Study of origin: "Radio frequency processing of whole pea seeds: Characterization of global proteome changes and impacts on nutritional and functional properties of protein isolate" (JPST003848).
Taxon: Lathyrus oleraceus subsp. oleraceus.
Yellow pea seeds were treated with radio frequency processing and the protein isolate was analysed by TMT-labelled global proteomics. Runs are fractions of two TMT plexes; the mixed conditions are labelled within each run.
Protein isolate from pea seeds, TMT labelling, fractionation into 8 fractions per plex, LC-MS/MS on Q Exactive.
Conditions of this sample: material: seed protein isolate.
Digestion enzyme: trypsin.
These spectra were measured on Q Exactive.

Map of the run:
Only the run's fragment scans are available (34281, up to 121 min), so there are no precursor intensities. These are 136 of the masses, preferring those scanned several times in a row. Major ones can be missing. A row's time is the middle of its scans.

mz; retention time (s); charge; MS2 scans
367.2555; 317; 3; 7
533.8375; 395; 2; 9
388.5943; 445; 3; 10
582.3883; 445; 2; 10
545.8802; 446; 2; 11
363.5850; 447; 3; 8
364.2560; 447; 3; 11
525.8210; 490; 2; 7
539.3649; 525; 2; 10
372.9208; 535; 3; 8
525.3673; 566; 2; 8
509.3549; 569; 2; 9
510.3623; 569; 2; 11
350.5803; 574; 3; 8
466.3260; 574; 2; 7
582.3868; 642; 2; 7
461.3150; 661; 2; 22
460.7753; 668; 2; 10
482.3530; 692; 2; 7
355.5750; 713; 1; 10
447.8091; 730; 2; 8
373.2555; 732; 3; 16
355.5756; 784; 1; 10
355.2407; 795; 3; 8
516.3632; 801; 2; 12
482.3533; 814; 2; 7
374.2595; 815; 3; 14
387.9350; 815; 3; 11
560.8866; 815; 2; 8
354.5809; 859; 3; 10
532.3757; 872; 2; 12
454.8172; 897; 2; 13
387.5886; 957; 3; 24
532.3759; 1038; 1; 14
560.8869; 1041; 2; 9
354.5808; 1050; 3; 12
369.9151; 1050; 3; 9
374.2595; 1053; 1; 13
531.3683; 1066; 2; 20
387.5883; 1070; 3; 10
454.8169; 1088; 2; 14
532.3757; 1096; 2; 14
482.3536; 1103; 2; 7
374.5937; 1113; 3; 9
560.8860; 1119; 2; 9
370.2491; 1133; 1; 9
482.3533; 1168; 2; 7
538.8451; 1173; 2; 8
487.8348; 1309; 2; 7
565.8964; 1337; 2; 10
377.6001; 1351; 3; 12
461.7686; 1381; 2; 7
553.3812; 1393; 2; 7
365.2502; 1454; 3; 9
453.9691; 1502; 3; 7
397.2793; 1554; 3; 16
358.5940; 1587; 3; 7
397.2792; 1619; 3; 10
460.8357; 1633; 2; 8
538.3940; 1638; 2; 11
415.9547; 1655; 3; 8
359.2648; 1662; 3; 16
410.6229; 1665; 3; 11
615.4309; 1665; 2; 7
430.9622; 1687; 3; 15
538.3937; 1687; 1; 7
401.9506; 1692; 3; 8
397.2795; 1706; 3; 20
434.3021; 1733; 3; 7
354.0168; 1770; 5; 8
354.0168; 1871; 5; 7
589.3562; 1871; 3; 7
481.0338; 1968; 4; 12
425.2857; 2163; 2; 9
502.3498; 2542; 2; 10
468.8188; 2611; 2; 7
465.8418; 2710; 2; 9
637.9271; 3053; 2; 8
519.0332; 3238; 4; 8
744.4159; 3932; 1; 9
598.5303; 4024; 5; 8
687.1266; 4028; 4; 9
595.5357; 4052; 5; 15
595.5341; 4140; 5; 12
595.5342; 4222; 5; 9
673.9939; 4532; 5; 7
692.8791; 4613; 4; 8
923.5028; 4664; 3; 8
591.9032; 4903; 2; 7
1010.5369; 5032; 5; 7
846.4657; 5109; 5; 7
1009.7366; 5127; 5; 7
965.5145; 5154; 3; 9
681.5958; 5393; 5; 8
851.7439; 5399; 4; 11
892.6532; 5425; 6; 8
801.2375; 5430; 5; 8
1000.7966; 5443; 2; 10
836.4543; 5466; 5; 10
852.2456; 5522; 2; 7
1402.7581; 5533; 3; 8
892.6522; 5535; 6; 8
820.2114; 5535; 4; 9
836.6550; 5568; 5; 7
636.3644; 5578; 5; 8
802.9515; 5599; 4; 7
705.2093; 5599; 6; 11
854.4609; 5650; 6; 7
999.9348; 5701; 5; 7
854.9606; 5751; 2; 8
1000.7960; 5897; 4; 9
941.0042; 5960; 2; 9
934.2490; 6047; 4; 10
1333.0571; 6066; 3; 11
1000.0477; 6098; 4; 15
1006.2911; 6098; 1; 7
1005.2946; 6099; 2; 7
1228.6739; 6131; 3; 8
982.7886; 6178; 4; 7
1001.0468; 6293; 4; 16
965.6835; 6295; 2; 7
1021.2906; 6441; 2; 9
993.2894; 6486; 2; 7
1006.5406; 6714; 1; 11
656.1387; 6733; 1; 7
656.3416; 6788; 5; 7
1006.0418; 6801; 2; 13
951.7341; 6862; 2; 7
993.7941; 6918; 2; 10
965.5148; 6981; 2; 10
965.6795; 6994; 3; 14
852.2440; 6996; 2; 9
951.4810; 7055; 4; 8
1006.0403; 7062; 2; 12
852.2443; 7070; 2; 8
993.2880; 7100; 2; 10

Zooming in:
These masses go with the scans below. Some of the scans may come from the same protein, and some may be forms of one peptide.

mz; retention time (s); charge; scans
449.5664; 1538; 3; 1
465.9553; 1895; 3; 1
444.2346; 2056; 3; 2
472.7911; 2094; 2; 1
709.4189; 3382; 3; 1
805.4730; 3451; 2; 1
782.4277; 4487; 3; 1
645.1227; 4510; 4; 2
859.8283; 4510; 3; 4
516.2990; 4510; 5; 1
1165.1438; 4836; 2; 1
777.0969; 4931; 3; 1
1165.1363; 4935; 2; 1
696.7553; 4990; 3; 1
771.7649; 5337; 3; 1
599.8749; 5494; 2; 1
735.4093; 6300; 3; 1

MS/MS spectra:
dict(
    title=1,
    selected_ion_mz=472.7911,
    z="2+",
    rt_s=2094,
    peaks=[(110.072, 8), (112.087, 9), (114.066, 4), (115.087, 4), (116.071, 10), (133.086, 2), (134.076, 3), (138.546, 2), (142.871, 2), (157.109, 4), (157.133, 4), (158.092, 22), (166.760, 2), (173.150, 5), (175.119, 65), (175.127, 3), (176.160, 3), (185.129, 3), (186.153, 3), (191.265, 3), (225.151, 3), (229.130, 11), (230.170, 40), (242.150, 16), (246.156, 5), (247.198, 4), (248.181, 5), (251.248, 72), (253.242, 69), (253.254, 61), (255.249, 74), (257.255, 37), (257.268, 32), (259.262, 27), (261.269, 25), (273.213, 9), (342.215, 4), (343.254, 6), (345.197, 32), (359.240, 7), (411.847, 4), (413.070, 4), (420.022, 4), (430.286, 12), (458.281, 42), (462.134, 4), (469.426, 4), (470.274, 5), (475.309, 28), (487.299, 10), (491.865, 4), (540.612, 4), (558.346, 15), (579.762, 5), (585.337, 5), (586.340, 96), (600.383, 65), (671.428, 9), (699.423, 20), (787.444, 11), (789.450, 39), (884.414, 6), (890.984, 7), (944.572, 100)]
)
Shortlist: unidentified

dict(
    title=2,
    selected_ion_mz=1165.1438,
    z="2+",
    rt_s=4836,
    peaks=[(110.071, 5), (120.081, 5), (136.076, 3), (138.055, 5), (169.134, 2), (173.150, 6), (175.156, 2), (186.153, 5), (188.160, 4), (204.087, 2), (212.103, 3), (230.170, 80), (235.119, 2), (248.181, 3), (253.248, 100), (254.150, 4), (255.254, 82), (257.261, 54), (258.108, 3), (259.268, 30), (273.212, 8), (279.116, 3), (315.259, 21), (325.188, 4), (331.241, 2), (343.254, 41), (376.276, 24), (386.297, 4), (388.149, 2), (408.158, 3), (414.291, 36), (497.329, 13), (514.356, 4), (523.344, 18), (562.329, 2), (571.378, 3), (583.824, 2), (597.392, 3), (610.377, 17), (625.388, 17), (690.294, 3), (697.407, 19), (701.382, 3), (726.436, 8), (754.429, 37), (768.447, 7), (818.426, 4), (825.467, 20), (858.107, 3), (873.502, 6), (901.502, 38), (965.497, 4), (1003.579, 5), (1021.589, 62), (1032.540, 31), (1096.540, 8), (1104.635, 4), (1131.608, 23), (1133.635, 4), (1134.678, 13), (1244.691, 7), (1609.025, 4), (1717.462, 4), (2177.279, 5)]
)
Shortlist:
1. [TMT6plex]-LAM[Oxidation]QEFMVLPVGASSFK[TMT6plex], 0.98
From: phosphopyruvate hydratase (KIW84_031434, A0A9D4XT24)
Assignments: imm(F) (120.081), cleaved tag (230.170), int PVG (254.150), a1 (315.259), int PVGA (325.188), b1 (343.254), y1 (376.276), a2 (386.297), int EFM (408.158), b2 (414.291), b3-CH4SO (497.329), y2 (523.344), y3 (610.377), b4-CH4SO (625.388), y4 (697.407), b5-CH4SO (754.429), y5 (768.447), b5 (818.426), y6 (825.467), b6-CH4SO (901.502), b6 (965.497), y8-H2O (1003.579), y8 (1021.589), b7-CH4SO (1032.540), b7 (1096.540), b8-CH4SO (1131.608), y9 (1134.678), b9-CH4SO (1244.691)

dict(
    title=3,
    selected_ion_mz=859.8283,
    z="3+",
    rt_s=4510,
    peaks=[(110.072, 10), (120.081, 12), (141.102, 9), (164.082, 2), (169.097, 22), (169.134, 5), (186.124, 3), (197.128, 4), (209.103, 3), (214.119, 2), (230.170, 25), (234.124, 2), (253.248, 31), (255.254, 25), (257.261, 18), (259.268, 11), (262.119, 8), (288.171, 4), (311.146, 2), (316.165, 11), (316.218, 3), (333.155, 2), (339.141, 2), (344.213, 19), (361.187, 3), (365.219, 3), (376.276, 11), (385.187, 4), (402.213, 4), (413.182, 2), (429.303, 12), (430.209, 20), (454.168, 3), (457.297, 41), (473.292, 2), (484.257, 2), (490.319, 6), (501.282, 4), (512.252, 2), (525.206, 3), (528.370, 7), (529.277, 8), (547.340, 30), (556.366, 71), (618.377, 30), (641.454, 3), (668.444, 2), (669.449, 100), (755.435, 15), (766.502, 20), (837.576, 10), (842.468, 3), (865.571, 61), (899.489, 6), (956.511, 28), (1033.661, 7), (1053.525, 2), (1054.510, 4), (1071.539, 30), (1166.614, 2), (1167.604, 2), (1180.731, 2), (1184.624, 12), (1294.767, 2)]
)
Shortlist:
1. [TMT6plex]-NLVLPVPAFNVIN[Deamidated]GGSHAGNK[TMT6plex], 0.99
From: phosphopyruvate hydratase (KIW84_031434, A0A9D4XT24)
Assignments: imm(H) (110.072), imm(F) (120.081), int PA-CO (141.102), int PA (169.097), int PV-CO (169.134), int NV-CO (186.124), int PV (197.128), int HA (209.103), int NV (214.119), cleaved tag (230.170), int FN-CO (234.124), int FN (262.119), int PAF (316.165), a1 (316.218), int AFN (333.155), int GGSH (339.141), b1 (344.213), int FNV (361.187), int PVPA (365.219), y1 (376.276), a2 (429.303), int PAFN (430.209), b2 (457.297), y2-NH3 (473.292), y2 (490.319), a3 (528.370), int PAFNV (529.277), y3 (547.340), b3 (556.366), y4 (618.377), a4 (641.454), b4 (669.449), y5 (755.435), b5 (766.502), a6 (837.576), y6 (842.468), b6 (865.571), y7 (899.489), y8 (956.511), b8 (1033.661), y9-H2O (1053.525), y9-NH3 (1054.510), y9 (1071.539), y10-H2O (1166.614), y10-NH3 (1167.604), b9 (1180.731), y10 (1184.624), b10 (1294.767)

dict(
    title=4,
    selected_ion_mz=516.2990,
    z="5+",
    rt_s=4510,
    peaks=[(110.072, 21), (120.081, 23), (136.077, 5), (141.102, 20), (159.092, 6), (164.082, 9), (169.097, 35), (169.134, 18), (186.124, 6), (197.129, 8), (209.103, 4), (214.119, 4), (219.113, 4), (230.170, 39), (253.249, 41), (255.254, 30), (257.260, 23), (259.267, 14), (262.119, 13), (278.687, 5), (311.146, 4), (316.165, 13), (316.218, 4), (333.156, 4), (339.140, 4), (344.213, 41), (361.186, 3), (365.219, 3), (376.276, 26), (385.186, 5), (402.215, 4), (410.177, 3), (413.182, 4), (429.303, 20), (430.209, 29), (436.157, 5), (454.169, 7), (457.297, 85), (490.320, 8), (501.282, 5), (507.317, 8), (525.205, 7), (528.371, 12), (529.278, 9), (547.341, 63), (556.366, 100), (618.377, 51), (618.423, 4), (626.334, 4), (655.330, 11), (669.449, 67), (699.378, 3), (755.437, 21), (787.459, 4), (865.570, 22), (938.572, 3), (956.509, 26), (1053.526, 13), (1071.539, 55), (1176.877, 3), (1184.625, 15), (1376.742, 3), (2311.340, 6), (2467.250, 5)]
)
Same neutral mass as scan 3, in a different charge state and at about the same time. Shared peaks include that scan's y1, y2, y3, y4, y5, y8, y9 and y10.
Shortlist:
1. [TMT6plex]-NLVLPVPAFNVIN[Deamidated]GGSHAGNK[TMT6plex], 0.99
From: phosphopyruvate hydratase (KIW84_031434, A0A9D4XT24)
Assignments: imm(H) (110.072), imm(F) (120.081), int PA-CO (141.102), int PA (169.097), int PV-CO (169.134), int NV-CO (186.124), int PV (197.129), int HA (209.103), int NV (214.119), int AF (219.113), cleaved tag (230.170), int FN (262.119), int PAF (316.165), a1 (316.218), int AFN (333.156), int GGSH (339.140), b1 (344.213), int FNV (361.186), int PVPA (365.219), y1 (376.276), a2 (429.303), int PAFN (430.209), b2 (457.297), y2 (490.320), a3 (528.371), int PAFNV (529.278), y3 (547.341), b3 (556.366), y4 (618.377), int PVPAFN (626.334), b4 (669.449), y5 (755.437), b6 (865.570), y8 (956.509), y9-H2O (1053.526), y9 (1071.539), y10 (1184.625)

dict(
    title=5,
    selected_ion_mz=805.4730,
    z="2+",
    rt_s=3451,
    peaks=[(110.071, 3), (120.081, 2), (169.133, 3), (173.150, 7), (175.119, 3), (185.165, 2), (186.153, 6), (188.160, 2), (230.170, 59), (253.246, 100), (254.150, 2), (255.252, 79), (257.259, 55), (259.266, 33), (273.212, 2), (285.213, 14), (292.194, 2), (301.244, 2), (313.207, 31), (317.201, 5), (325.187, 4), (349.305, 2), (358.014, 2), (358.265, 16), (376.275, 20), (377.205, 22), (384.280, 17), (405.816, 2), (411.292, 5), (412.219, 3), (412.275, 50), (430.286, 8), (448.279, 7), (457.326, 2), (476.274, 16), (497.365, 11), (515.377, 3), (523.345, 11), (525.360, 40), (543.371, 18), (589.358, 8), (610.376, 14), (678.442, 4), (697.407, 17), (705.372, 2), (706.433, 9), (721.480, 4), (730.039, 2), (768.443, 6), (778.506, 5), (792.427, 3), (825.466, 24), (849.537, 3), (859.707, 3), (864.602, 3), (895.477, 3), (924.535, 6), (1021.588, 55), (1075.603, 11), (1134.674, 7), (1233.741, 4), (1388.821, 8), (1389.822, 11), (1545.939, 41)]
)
Relative to scan 2, this peptide measures about 719.34 Da lighter. Recurring here: scan 2's y1, y2, y3, y4, y5, y6, y8 and y9. Shifted by that mass: that scan's b7 to 377.205 (b1 here).
Shortlist:
1. [TMT6plex]-M[Oxidation]VLPVGASSFK[TMT6plex], 0.99
From: phosphopyruvate hydratase (KIW84_031434, A0A9D4XT24)
Assignments: imm(F) (120.081), cleaved tag (230.170), int PVG (254.150), int PVGA (325.187), y1-H2O (358.265), y1 (376.275), b1 (377.205), int PVGAS (412.219), b2-CH4SO (412.275), a2 (448.279), b2 (476.274), y2 (523.345), b3-CH4SO (525.360), b3 (589.358), y3 (610.376), y4 (697.407), b5-CH4SO (721.480), y5 (768.443), b6-CH4SO (778.506), y6 (825.466), b7-CH4SO (849.537), y7 (924.535), y8 (1021.588), y9 (1134.674), y10 (1233.741)

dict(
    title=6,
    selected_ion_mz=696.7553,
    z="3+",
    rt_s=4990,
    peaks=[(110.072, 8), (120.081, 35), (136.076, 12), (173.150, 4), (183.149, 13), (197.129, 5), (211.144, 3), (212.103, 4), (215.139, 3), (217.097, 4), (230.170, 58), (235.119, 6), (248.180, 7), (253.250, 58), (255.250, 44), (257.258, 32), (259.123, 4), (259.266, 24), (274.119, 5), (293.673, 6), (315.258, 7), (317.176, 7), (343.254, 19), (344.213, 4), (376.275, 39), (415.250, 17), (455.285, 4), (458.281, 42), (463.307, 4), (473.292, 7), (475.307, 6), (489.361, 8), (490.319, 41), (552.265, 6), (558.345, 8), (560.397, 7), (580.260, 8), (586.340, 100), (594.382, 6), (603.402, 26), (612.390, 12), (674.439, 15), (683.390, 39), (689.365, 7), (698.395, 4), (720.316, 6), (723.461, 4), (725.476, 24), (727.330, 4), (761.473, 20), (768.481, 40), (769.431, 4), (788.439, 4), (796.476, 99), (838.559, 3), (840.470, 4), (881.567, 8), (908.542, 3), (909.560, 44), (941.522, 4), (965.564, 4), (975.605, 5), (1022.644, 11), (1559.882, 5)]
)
Shortlist:
1. [TMT6plex]-LDQPIILTGFSALNK[TMT6plex], 0.99
From: Acetyl-coenzyme-A carboxylase (KIW84_053972, A0A9D4WWK3)
Assignments: imm(F) (120.081), int PI-CO (183.149), int LT-H2O (197.129), int PI (211.144), int LT (215.139), cleaved tag (230.170), a1 (315.258), b1 (343.254), y1 (376.275), b2 (458.281), y2-NH3 (473.292), y2 (490.319), a3 (558.345), b3 (586.340), y3 (603.402), y4 (674.439), b4 (683.390), y5 (761.473), a5 (768.481), b5 (796.476), a6 (881.567), y6 (908.542), b6 (909.560), y7 (965.564), b7 (1022.644)

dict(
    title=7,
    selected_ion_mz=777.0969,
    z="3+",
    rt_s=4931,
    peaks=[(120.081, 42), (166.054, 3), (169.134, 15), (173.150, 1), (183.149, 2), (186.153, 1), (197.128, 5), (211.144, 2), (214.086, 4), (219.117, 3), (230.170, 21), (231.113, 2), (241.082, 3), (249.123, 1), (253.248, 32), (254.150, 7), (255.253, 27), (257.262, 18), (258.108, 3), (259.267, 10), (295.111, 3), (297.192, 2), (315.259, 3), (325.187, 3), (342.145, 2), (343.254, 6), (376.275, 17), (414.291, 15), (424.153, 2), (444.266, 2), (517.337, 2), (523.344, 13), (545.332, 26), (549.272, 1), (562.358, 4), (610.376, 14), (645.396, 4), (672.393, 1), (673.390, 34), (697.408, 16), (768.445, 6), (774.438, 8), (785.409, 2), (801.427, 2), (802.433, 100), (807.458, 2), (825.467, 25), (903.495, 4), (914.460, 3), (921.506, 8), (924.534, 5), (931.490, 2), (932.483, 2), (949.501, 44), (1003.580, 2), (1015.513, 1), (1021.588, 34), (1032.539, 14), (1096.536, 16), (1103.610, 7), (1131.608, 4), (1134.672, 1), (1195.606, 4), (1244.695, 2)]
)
The same neutral mass as scan 2, at another charge, but 2 min later. A modification may sit on another residue here, which would move the fragments between the two sites. The peaks in common include that scan's y1, y2, y3, y4, y5, y6, y8 and y9.
Shortlist:
1. [TMT6plex]-LAMQEFM[Oxidation]VLPVGASSFK[TMT6plex], 0.99
From: phosphopyruvate hydratase (KIW84_031434, A0A9D4XT24)
Assignments: imm(F) (120.081), int PV-CO (169.134), int LP-CO (183.149), int PV (197.128), int LP (211.144), cleaved tag (230.170), int PVG (254.150), int QE (258.108), int FM[Oxidation] (295.111), a1 (315.259), int PVGA (325.187), b1 (343.254), y1 (376.275), b2 (414.291), int EFM[Oxidation] (424.153), a3 (517.337), y2 (523.344), b3 (545.332), y3 (610.376), a4 (645.396), b4 (673.390), y4 (697.408), y5 (768.445), a5 (774.438), b5-NH3 (785.409), b5 (802.433), y6-H2O (807.458), y6 (825.467), a6 (921.506), y7 (924.534), b6-H2O (931.490), b6-NH3 (932.483), b6 (949.501), y8-H2O (1003.580), y8 (1021.588), b7-CH4SO (1032.539), b7 (1096.536), b8-CH4SO (1131.608), y9 (1134.672), b8 (1195.606), b9-CH4SO (1244.695)

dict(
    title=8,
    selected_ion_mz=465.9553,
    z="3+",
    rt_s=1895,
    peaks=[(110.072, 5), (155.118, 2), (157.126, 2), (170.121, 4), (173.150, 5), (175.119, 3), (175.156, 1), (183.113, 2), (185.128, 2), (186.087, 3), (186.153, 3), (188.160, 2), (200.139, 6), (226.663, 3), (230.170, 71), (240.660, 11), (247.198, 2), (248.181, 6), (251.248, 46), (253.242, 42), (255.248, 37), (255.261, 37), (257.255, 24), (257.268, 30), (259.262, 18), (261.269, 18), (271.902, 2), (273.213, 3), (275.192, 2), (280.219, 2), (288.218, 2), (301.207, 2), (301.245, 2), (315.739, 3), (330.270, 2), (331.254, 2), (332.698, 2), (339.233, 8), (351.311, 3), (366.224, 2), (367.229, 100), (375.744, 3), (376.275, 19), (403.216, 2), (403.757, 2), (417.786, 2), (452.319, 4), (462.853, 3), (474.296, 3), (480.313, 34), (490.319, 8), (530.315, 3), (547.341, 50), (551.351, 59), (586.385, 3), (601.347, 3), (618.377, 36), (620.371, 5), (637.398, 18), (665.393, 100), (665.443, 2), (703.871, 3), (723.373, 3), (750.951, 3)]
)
Shortlist:
1. [TMT6plex]-HIANIAGNK[TMT6plex], 0.80
2. [TMT6plex]-HIANLAGNK[TMT6plex], 0.20
From: phosphopyruvate hydratase (KIW84_031434, A0A9D4XT24)
Assignments (top candidate): imm(H) (110.072), int IA (185.128), int AN (186.087), cleaved tag (230.170), b2^2 (240.660), a1 (339.233), b1 (367.229), y1 (376.275), a2 (452.319), b2 (480.313), y2 (490.319), y3-NH3 (530.315), y3 (547.341), b3 (551.351), y4-NH3 (601.347), y4 (618.377), a4 (637.398), b4 (665.393)

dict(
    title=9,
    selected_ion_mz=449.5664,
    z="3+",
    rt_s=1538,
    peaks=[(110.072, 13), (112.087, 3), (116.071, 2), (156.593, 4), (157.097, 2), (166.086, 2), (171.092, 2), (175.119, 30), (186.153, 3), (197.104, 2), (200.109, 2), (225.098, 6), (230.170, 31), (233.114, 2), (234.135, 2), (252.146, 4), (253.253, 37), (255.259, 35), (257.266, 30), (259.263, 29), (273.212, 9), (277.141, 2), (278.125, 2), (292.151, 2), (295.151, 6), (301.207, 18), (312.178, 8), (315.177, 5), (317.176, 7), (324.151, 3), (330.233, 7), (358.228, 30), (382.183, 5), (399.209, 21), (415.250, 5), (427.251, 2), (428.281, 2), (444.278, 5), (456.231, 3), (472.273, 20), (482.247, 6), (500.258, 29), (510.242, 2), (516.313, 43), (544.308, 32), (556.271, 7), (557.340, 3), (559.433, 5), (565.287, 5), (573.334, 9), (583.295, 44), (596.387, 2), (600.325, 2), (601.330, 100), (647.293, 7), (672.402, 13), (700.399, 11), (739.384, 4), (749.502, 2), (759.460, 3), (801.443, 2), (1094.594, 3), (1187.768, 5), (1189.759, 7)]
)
Shortlist:
1. [TMT6plex]-AGWGVM[Oxidation]TSHR, 0.99
From: phosphopyruvate hydratase (KIW84_031434, A0A9D4XT24)
Assignments: imm(H) (110.072), imm(R-NH3) (112.087), y2^2 (156.593), int GV (157.097), y1 (175.119), int SH-CO (197.104), y3^2 (200.109), int SH (225.098), cleaved tag (230.170), a1 (273.212), y5-CH4SO^2 (292.151), y2-NH3 (295.151), b1 (301.207), y2 (312.178), y5^2 (324.151), a2 (330.233), b2 (358.228), y3-NH3 (382.183), y3 (399.209), y4-H2O (482.247), y4 (500.258), a3 (516.313), b3 (544.308), a4 (573.334), y5-CH4SO (583.295), b4 (601.330), y5 (647.293), a5 (672.402), b5 (700.399), y7-CH4SO (739.384)

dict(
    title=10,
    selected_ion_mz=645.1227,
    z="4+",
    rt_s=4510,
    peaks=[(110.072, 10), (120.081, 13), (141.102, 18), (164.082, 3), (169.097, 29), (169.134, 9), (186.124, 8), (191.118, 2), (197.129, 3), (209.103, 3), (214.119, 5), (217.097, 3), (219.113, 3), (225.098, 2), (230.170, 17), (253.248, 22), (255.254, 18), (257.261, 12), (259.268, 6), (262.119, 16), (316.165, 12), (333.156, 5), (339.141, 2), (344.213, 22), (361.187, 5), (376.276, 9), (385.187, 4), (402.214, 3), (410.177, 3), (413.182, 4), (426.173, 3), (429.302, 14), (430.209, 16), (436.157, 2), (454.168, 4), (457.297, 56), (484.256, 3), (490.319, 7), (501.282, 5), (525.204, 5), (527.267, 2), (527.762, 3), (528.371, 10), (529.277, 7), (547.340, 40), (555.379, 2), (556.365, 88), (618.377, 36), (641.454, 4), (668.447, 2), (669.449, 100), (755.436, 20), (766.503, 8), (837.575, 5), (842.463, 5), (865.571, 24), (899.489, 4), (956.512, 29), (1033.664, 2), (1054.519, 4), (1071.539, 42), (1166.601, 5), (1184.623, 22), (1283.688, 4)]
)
The same neutral mass as scan 3, at another charge and at about the same time. Recurring here: scan 3's y3, y4, y5, y6, y7, y8, y9 and y10.
Shortlist:
1. [TMT6plex]-NLVLPVPAFNVIN[Deamidated]GGSHAGNK[TMT6plex], 0.99
From: phosphopyruvate hydratase (KIW84_031434, A0A9D4XT24)
Assignments: imm(H) (110.072), imm(F) (120.081), int PA-CO (141.102), int PA (169.097), int PV-CO (169.134), int NV-CO (186.124), int AF-CO (191.118), int PV (197.129), int HA (209.103), int NV (214.119), int AF (219.113), int SH (225.098), cleaved tag (230.170), int FN (262.119), int PAF (316.165), int AFN (333.156), int GGSH (339.141), b1 (344.213), int FNV (361.187), y1 (376.276), a2 (429.302), int PAFN (430.209), b2 (457.297), y2 (490.319), y9-H2O^2 (527.267), y9-NH3^2 (527.762), a3 (528.371), int PAFNV (529.277), y3 (547.340), b3 (556.365), y4 (618.377), a4 (641.454), b4 (669.449), y5 (755.436), b5 (766.503), a6 (837.575), y6 (842.463), b6 (865.571), y7 (899.489), y8 (956.512), b8 (1033.664), y9-NH3 (1054.519), y9 (1071.539), y10-H2O (1166.601), y10 (1184.623), y11 (1283.688)

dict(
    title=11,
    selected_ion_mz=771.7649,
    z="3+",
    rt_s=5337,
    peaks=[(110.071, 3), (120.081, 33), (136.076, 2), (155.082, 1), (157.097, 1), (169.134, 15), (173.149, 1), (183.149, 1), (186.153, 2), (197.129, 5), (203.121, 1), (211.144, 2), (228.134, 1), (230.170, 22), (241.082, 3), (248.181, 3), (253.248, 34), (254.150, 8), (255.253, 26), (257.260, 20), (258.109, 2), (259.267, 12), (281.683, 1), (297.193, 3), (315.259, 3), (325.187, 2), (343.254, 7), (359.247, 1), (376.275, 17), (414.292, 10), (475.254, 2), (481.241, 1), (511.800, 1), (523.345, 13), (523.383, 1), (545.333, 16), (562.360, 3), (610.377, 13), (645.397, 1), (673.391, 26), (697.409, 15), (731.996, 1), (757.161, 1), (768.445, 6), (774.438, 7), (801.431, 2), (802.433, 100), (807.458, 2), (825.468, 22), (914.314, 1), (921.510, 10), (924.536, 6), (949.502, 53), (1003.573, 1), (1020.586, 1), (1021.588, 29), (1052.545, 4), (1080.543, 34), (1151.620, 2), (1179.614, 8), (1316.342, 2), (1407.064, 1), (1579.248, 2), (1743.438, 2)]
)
Against scan 7, the neutral mass is about 16.00 Da lighter. Shared peaks include that scan's y1, y2, y3, y4, y5, y6, y7 and y8. Shifted by that mass: that scan's b7 to 1080.543, b8 to 1179.614.
Shortlist:
1. [TMT6plex]-LAMQEFMVLPVGASSFK[TMT6plex], 0.99
From: phosphopyruvate hydratase (KIW84_031434, A0A9D4XT24)
Assignments: imm(F) (120.081), int VG (157.097), int PV-CO (169.134), int LP-CO (183.149), int PV (197.129), int LP (211.144), int VGA (228.134), cleaved tag (230.170), int PVG (254.150), int QE (258.109), a1 (315.259), int PVGA (325.187), b1 (343.254), y1-NH3 (359.247), y1 (376.275), b2 (414.292), y2 (523.345), b3 (545.333), y3 (610.377), a4 (645.397), b4 (673.391), y4 (697.409), y5 (768.445), a5 (774.438), b5 (802.433), y6-H2O (807.458), y6 (825.468), a6 (921.510), y7 (924.536), b6 (949.502), y8-H2O (1003.573), y8 (1021.588), a7 (1052.545), b7 (1080.543), a8 (1151.620), b8 (1179.614)

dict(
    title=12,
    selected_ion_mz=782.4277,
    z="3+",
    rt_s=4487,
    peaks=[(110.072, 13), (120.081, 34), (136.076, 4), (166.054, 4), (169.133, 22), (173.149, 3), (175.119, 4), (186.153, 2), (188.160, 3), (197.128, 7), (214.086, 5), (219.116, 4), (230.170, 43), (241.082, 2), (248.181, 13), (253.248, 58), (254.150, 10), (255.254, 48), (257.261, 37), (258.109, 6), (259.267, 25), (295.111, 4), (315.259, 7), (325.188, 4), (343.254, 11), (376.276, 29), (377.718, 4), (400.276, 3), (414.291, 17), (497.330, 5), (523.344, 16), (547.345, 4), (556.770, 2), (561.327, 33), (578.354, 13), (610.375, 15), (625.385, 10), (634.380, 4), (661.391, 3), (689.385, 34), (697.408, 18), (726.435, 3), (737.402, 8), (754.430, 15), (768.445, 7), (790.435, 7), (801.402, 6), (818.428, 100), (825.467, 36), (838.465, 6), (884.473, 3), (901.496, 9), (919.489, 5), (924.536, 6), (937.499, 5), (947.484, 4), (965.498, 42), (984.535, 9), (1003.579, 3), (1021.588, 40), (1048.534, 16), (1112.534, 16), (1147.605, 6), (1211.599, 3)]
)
Against scan 2, the neutral mass is about 15.99 Da heavier. Shared peaks include that scan's b6, y1, y2, y3, y4, y5, y6 and y8. Shifted by that mass: that scan's b7 to 1112.534.
Shortlist:
1. [TMT6plex]-LAM[Oxidation]QEFM[Oxidation]VLPVGASSFK[TMT6plex], 0.99
From: phosphopyruvate hydratase (KIW84_031434, A0A9D4XT24)
Assignments: imm(F) (120.081), int PV-CO (169.133), int PV (197.128), cleaved tag (230.170), int PVG (254.150), int QE (258.109), int FM[Oxidation] (295.111), a1 (315.259), int PVGA (325.188), b1 (343.254), y1 (376.276), b2 (414.291), b3-CH4SO (497.330), y2 (523.344), b3 (561.327), y3 (610.375), b4-CH4SO (625.385), a4 (661.391), b4 (689.385), y4 (697.408), b5-CH4SO (754.430), y5 (768.445), a5 (790.435), b5-NH3 (801.402), b5 (818.428), y6 (825.467), b6-CH4SO (901.496), y7 (924.536), a6 (937.499), b6-H2O (947.484), b6 (965.498), y8-H2O (1003.579), y8 (1021.588), b7-CH4SO (1048.534), b7 (1112.534), b8-CH4SO (1147.605), b8 (1211.599)

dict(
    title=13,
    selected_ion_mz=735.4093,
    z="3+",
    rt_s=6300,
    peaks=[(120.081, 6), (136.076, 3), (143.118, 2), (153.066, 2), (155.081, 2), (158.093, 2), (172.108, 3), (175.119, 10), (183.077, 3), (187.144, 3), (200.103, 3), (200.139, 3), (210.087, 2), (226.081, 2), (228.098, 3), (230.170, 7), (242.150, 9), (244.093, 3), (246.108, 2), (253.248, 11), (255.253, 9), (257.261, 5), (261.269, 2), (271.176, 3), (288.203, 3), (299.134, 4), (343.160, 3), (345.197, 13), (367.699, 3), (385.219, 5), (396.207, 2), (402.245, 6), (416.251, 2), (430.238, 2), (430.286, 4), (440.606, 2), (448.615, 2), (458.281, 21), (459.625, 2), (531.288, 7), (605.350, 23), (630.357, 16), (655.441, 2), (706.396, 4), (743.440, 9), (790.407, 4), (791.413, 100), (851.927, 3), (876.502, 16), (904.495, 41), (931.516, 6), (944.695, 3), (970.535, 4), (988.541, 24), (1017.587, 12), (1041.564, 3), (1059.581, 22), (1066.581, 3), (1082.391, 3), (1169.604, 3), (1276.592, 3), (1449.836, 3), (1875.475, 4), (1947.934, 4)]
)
Shortlist:
1. [TMT6plex]-DLFEGILQAGSTIVENLR, 0.99
From: Acetyl-coenzyme-A carboxylase (KIW84_053972, A0A9D4WWK3)
Assignments: imm(F) (120.081), y1-NH3 (158.093), int QA-CO (172.108), y1 (175.119), int QA (200.103), int EN-H2O (226.081), int GST-H2O (228.098), cleaved tag (230.170), int LQ (242.150), int EN (244.093), int GST (246.108), y2-NH3 (271.176), y2 (288.203), int VEN (343.160), b1 (345.197), y3-NH3 (385.219), y3 (402.245), a2 (430.286), b2 (458.281), y4 (531.288), b3 (605.350), y5 (630.357), y6 (743.440), b5 (791.413), a6 (876.502), b6 (904.495), y8 (931.516), y9-H2O (970.535), y9 (988.541), b7 (1017.587), y10-H2O (1041.564), y10 (1059.581)

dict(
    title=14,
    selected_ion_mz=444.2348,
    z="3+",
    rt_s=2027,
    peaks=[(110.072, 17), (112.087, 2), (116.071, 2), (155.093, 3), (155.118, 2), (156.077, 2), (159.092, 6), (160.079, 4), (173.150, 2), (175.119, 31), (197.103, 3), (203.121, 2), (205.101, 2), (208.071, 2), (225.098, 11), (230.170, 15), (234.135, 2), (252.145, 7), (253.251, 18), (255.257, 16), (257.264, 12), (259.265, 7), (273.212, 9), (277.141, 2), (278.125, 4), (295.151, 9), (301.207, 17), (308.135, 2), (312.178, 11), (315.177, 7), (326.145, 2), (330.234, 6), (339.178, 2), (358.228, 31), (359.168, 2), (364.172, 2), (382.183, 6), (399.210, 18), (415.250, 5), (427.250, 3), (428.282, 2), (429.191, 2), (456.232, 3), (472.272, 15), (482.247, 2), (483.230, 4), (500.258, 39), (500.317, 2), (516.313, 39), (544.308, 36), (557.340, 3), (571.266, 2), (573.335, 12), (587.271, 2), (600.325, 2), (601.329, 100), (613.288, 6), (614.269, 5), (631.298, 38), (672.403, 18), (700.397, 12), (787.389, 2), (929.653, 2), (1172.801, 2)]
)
Compared with scan 9, the neutral mass is about 15.99 Da lighter. Shared peaks include scan 9's b2, b3, b4, b5, y1, y2, y3 and y4. Moved by the same mass: scan 9's y5 to 631.298.
Shortlist:
1. [TMT6plex]-AGWGVMTSHR, 0.99
From: phosphopyruvate hydratase (KIW84_031434, A0A9D4XT24)
Assignments: imm(H) (110.072), imm(R-NH3) (112.087), imm(W) (159.092), y1 (175.119), int SH-CO (197.103), int SH (225.098), cleaved tag (230.170), a1 (273.212), y2-NH3 (295.151), b1 (301.207), int TSH-H2O (308.135), y2 (312.178), int TSH (326.145), a2 (330.234), b2 (358.228), y3-NH3 (382.183), y3 (399.210), y4-H2O (482.247), y4-NH3 (483.230), y4 (500.258), a3 (516.313), b3 (544.308), a4 (573.335), b4 (601.329), y5-H2O (613.288), y5-NH3 (614.269), y5 (631.298), a5 (672.403), b5 (700.397), y7 (787.389)

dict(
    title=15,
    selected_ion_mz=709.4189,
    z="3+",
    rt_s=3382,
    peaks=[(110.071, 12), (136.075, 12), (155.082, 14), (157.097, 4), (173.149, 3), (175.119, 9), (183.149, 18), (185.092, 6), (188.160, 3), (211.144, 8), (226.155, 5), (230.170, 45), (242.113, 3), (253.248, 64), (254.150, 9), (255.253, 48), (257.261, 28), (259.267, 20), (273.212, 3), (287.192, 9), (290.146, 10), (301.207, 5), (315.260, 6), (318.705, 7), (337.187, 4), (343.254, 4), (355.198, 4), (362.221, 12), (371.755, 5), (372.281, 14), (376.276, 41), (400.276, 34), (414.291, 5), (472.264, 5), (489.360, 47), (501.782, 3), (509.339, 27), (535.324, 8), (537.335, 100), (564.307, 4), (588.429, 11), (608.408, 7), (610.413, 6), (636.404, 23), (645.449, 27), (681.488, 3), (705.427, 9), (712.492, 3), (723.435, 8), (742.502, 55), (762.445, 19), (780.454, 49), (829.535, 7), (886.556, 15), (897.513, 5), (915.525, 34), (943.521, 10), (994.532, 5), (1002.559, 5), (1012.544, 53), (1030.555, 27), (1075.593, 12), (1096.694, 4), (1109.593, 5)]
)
Shortlist:
1. [TMT6plex]-GIHVSGYSPLGSPGVLK[TMT6plex], 0.99
From: NADPH-dependent aldo-keto reductase (KIW84_076560, A0A9D4W070)
Assignments: imm(H) (110.071), imm(Y) (136.075), int PG (155.082), int GV (157.097), int PL-CO (183.149), int SP (185.092), int PL (211.144), cleaved tag (230.170), int GSP (242.113), int PGV (254.150), b1 (287.192), b4^2 (318.705), int SPLG (355.198), b5^2 (362.221), y5^2 (371.755), a2 (372.281), y1 (376.276), b2 (400.276), b7^2 (472.264), y2 (489.360), a3 (509.339), b3 (537.335), b9^2 (564.307), y3 (588.429), a4 (608.408), b4 (636.404), y4 (645.449), b5-H2O (705.427), b5 (723.435), y5 (742.502), b6-H2O (762.445), b6 (780.454), y6 (829.535), y7 (886.556), a7 (915.525), b7 (943.521), a8 (1002.559), b8-H2O (1012.544), b8 (1030.555), y9 (1096.694), b9-H2O (1109.593)

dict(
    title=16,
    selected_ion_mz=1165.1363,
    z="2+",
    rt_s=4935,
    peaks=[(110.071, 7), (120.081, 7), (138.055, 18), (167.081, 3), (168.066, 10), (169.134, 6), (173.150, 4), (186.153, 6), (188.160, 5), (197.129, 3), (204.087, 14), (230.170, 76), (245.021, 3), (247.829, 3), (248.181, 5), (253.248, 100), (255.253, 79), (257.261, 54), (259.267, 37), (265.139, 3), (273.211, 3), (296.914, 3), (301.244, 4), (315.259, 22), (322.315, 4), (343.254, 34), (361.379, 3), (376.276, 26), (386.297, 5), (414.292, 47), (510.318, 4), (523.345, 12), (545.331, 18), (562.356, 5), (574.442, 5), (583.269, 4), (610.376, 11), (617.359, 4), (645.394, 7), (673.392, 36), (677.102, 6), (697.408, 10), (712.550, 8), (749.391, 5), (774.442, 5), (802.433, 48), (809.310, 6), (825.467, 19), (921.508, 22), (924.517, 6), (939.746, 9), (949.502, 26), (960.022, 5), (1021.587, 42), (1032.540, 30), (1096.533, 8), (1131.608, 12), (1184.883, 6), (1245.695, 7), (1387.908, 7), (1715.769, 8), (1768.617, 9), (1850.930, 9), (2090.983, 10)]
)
The same neutral mass as scan 7, in a different charge state and at about the same time. Shared peaks include scan 7's b6, b7, y1, y2, y3, y4, y6 and y8.
Shortlist:
1. [TMT6plex]-LAMQEFM[Oxidation]VLPVGASSFK[TMT6plex], 0.99
From: phosphopyruvate hydratase (KIW84_031434, A0A9D4XT24)
Assignments: imm(F) (120.081), cleaved tag (230.170), a1 (315.259), b1 (343.254), y1 (376.276), a2 (386.297), b2 (414.292), y2 (523.345), b3 (545.331), y3 (610.376), a4 (645.394), b4 (673.392), y4 (697.408), a5 (774.442), b5 (802.433), y6 (825.467), a6 (921.508), b6 (949.502), y8 (1021.587), b7-CH4SO (1032.540), b7 (1096.533), b8-CH4SO (1131.608)

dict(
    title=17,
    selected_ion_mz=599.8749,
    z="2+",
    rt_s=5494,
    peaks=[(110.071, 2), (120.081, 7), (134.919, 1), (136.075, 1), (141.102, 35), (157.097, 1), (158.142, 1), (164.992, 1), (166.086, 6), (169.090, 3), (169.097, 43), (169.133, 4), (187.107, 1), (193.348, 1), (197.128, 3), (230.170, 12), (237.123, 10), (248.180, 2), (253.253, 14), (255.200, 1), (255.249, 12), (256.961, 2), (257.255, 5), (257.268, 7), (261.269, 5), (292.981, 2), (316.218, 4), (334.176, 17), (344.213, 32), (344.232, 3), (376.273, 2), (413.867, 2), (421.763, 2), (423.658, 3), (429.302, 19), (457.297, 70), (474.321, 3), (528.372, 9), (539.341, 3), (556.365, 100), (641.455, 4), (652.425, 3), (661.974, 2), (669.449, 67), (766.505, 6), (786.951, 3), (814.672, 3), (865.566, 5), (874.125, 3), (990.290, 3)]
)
Against scan 4, the neutral mass is about 1378.72 Da lighter. Shared peaks include scan 4's b1, b2, b3, b4 and b6.
Shortlist:
1. [TMT6plex]-NLVLPVPAF, 0.99
From: phosphopyruvate hydratase (KIW84_031434, A0A9D4XT24)
Assignments: imm(F) (120.081), int PA-CO (141.102), y1 (166.086), int PA (169.097), int PV-CO (169.133), int PV (197.128), cleaved tag (230.170), y2 (237.123), a1 (316.218), y3 (334.176), b1 (344.213), a2 (429.302), b2 (457.297), a3 (528.372), b3-NH3 (539.341), b3 (556.365), a4 (641.455), b4-NH3 (652.425), b4 (669.449), b5 (766.505), b6 (865.566)

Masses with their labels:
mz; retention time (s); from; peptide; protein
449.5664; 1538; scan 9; [TMT6plex]-AGWGVM[Oxidation]TSHR; phosphopyruvate hydratase (A0A9D4XT24)
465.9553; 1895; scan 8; [TMT6plex]-HIANIAGNK[TMT6plex] (I or L uncertain); phosphopyruvate hydratase (A0A9D4XT24)
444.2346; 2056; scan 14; [TMT6plex]-AGWGVMTSHR; phosphopyruvate hydratase (A0A9D4XT24)
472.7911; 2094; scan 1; unlabelled; -
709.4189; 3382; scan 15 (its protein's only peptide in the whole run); [TMT6plex]-GIHVSGYSPLGSPGVLK[TMT6plex]; NADPH-dependent aldo-keto reductase (A0A9D4W070) (rests on one peptide)
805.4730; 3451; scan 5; [TMT6plex]-M[Oxidation]VLPVGASSFK[TMT6plex]; phosphopyruvate hydratase (A0A9D4XT24)
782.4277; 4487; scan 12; [TMT6plex]-LAM[Oxidation]QEFM[Oxidation]VLPVGASSFK[TMT6plex]; phosphopyruvate hydratase (A0A9D4XT24)
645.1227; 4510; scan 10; [TMT6plex]-NLVLPVPAFNVIN[Deamidated]GGSHAGNK[TMT6plex]; phosphopyruvate hydratase (A0A9D4XT24)
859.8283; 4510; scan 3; [TMT6plex]-NLVLPVPAFNVIN[Deamidated]GGSHAGNK[TMT6plex]; phosphopyruvate hydratase (A0A9D4XT24)
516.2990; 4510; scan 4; [TMT6plex]-NLVLPVPAFNVIN[Deamidated]GGSHAGNK[TMT6plex]; phosphopyruvate hydratase (A0A9D4XT24)
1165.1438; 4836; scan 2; [TMT6plex]-LAM[Oxidation]QEFMVLPVGASSFK[TMT6plex]; phosphopyruvate hydratase (A0A9D4XT24)
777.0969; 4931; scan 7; [TMT6plex]-LAMQEFM[Oxidation]VLPVGASSFK[TMT6plex]; phosphopyruvate hydratase (A0A9D4XT24)
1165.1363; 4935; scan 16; [TMT6plex]-LAMQEFM[Oxidation]VLPVGASSFK[TMT6plex]; phosphopyruvate hydratase (A0A9D4XT24)
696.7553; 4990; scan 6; [TMT6plex]-LDQPIILTGFSALNK[TMT6plex]; Acetyl-coenzyme-A carboxylase (A0A9D4WWK3)
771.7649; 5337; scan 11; [TMT6plex]-LAMQEFMVLPVGASSFK[TMT6plex]; phosphopyruvate hydratase (A0A9D4XT24)
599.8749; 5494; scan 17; [TMT6plex]-NLVLPVPAF; phosphopyruvate hydratase (A0A9D4XT24)
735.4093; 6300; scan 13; [TMT6plex]-DLFEGILQAGSTIVENLR; Acetyl-coenzyme-A carboxylase (A0A9D4WWK3)

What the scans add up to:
- Scans 2, 3, 4, 5, 7, 8, 9, 10, 11, 12, 14, 16 and 17: 6 peptides of phosphopyruvate hydratase (KIW84_031434, A0A9D4XT24). These scans cover residues 138-184 and 372-381 of its 444 residues.
- Scans 6 and 13: 2 peptides of Acetyl-coenzyme-A carboxylase (KIW84_053972, A0A9D4WWK3). These scans cover residues 1773-1787 and 1983-2000 of its 2283 residues.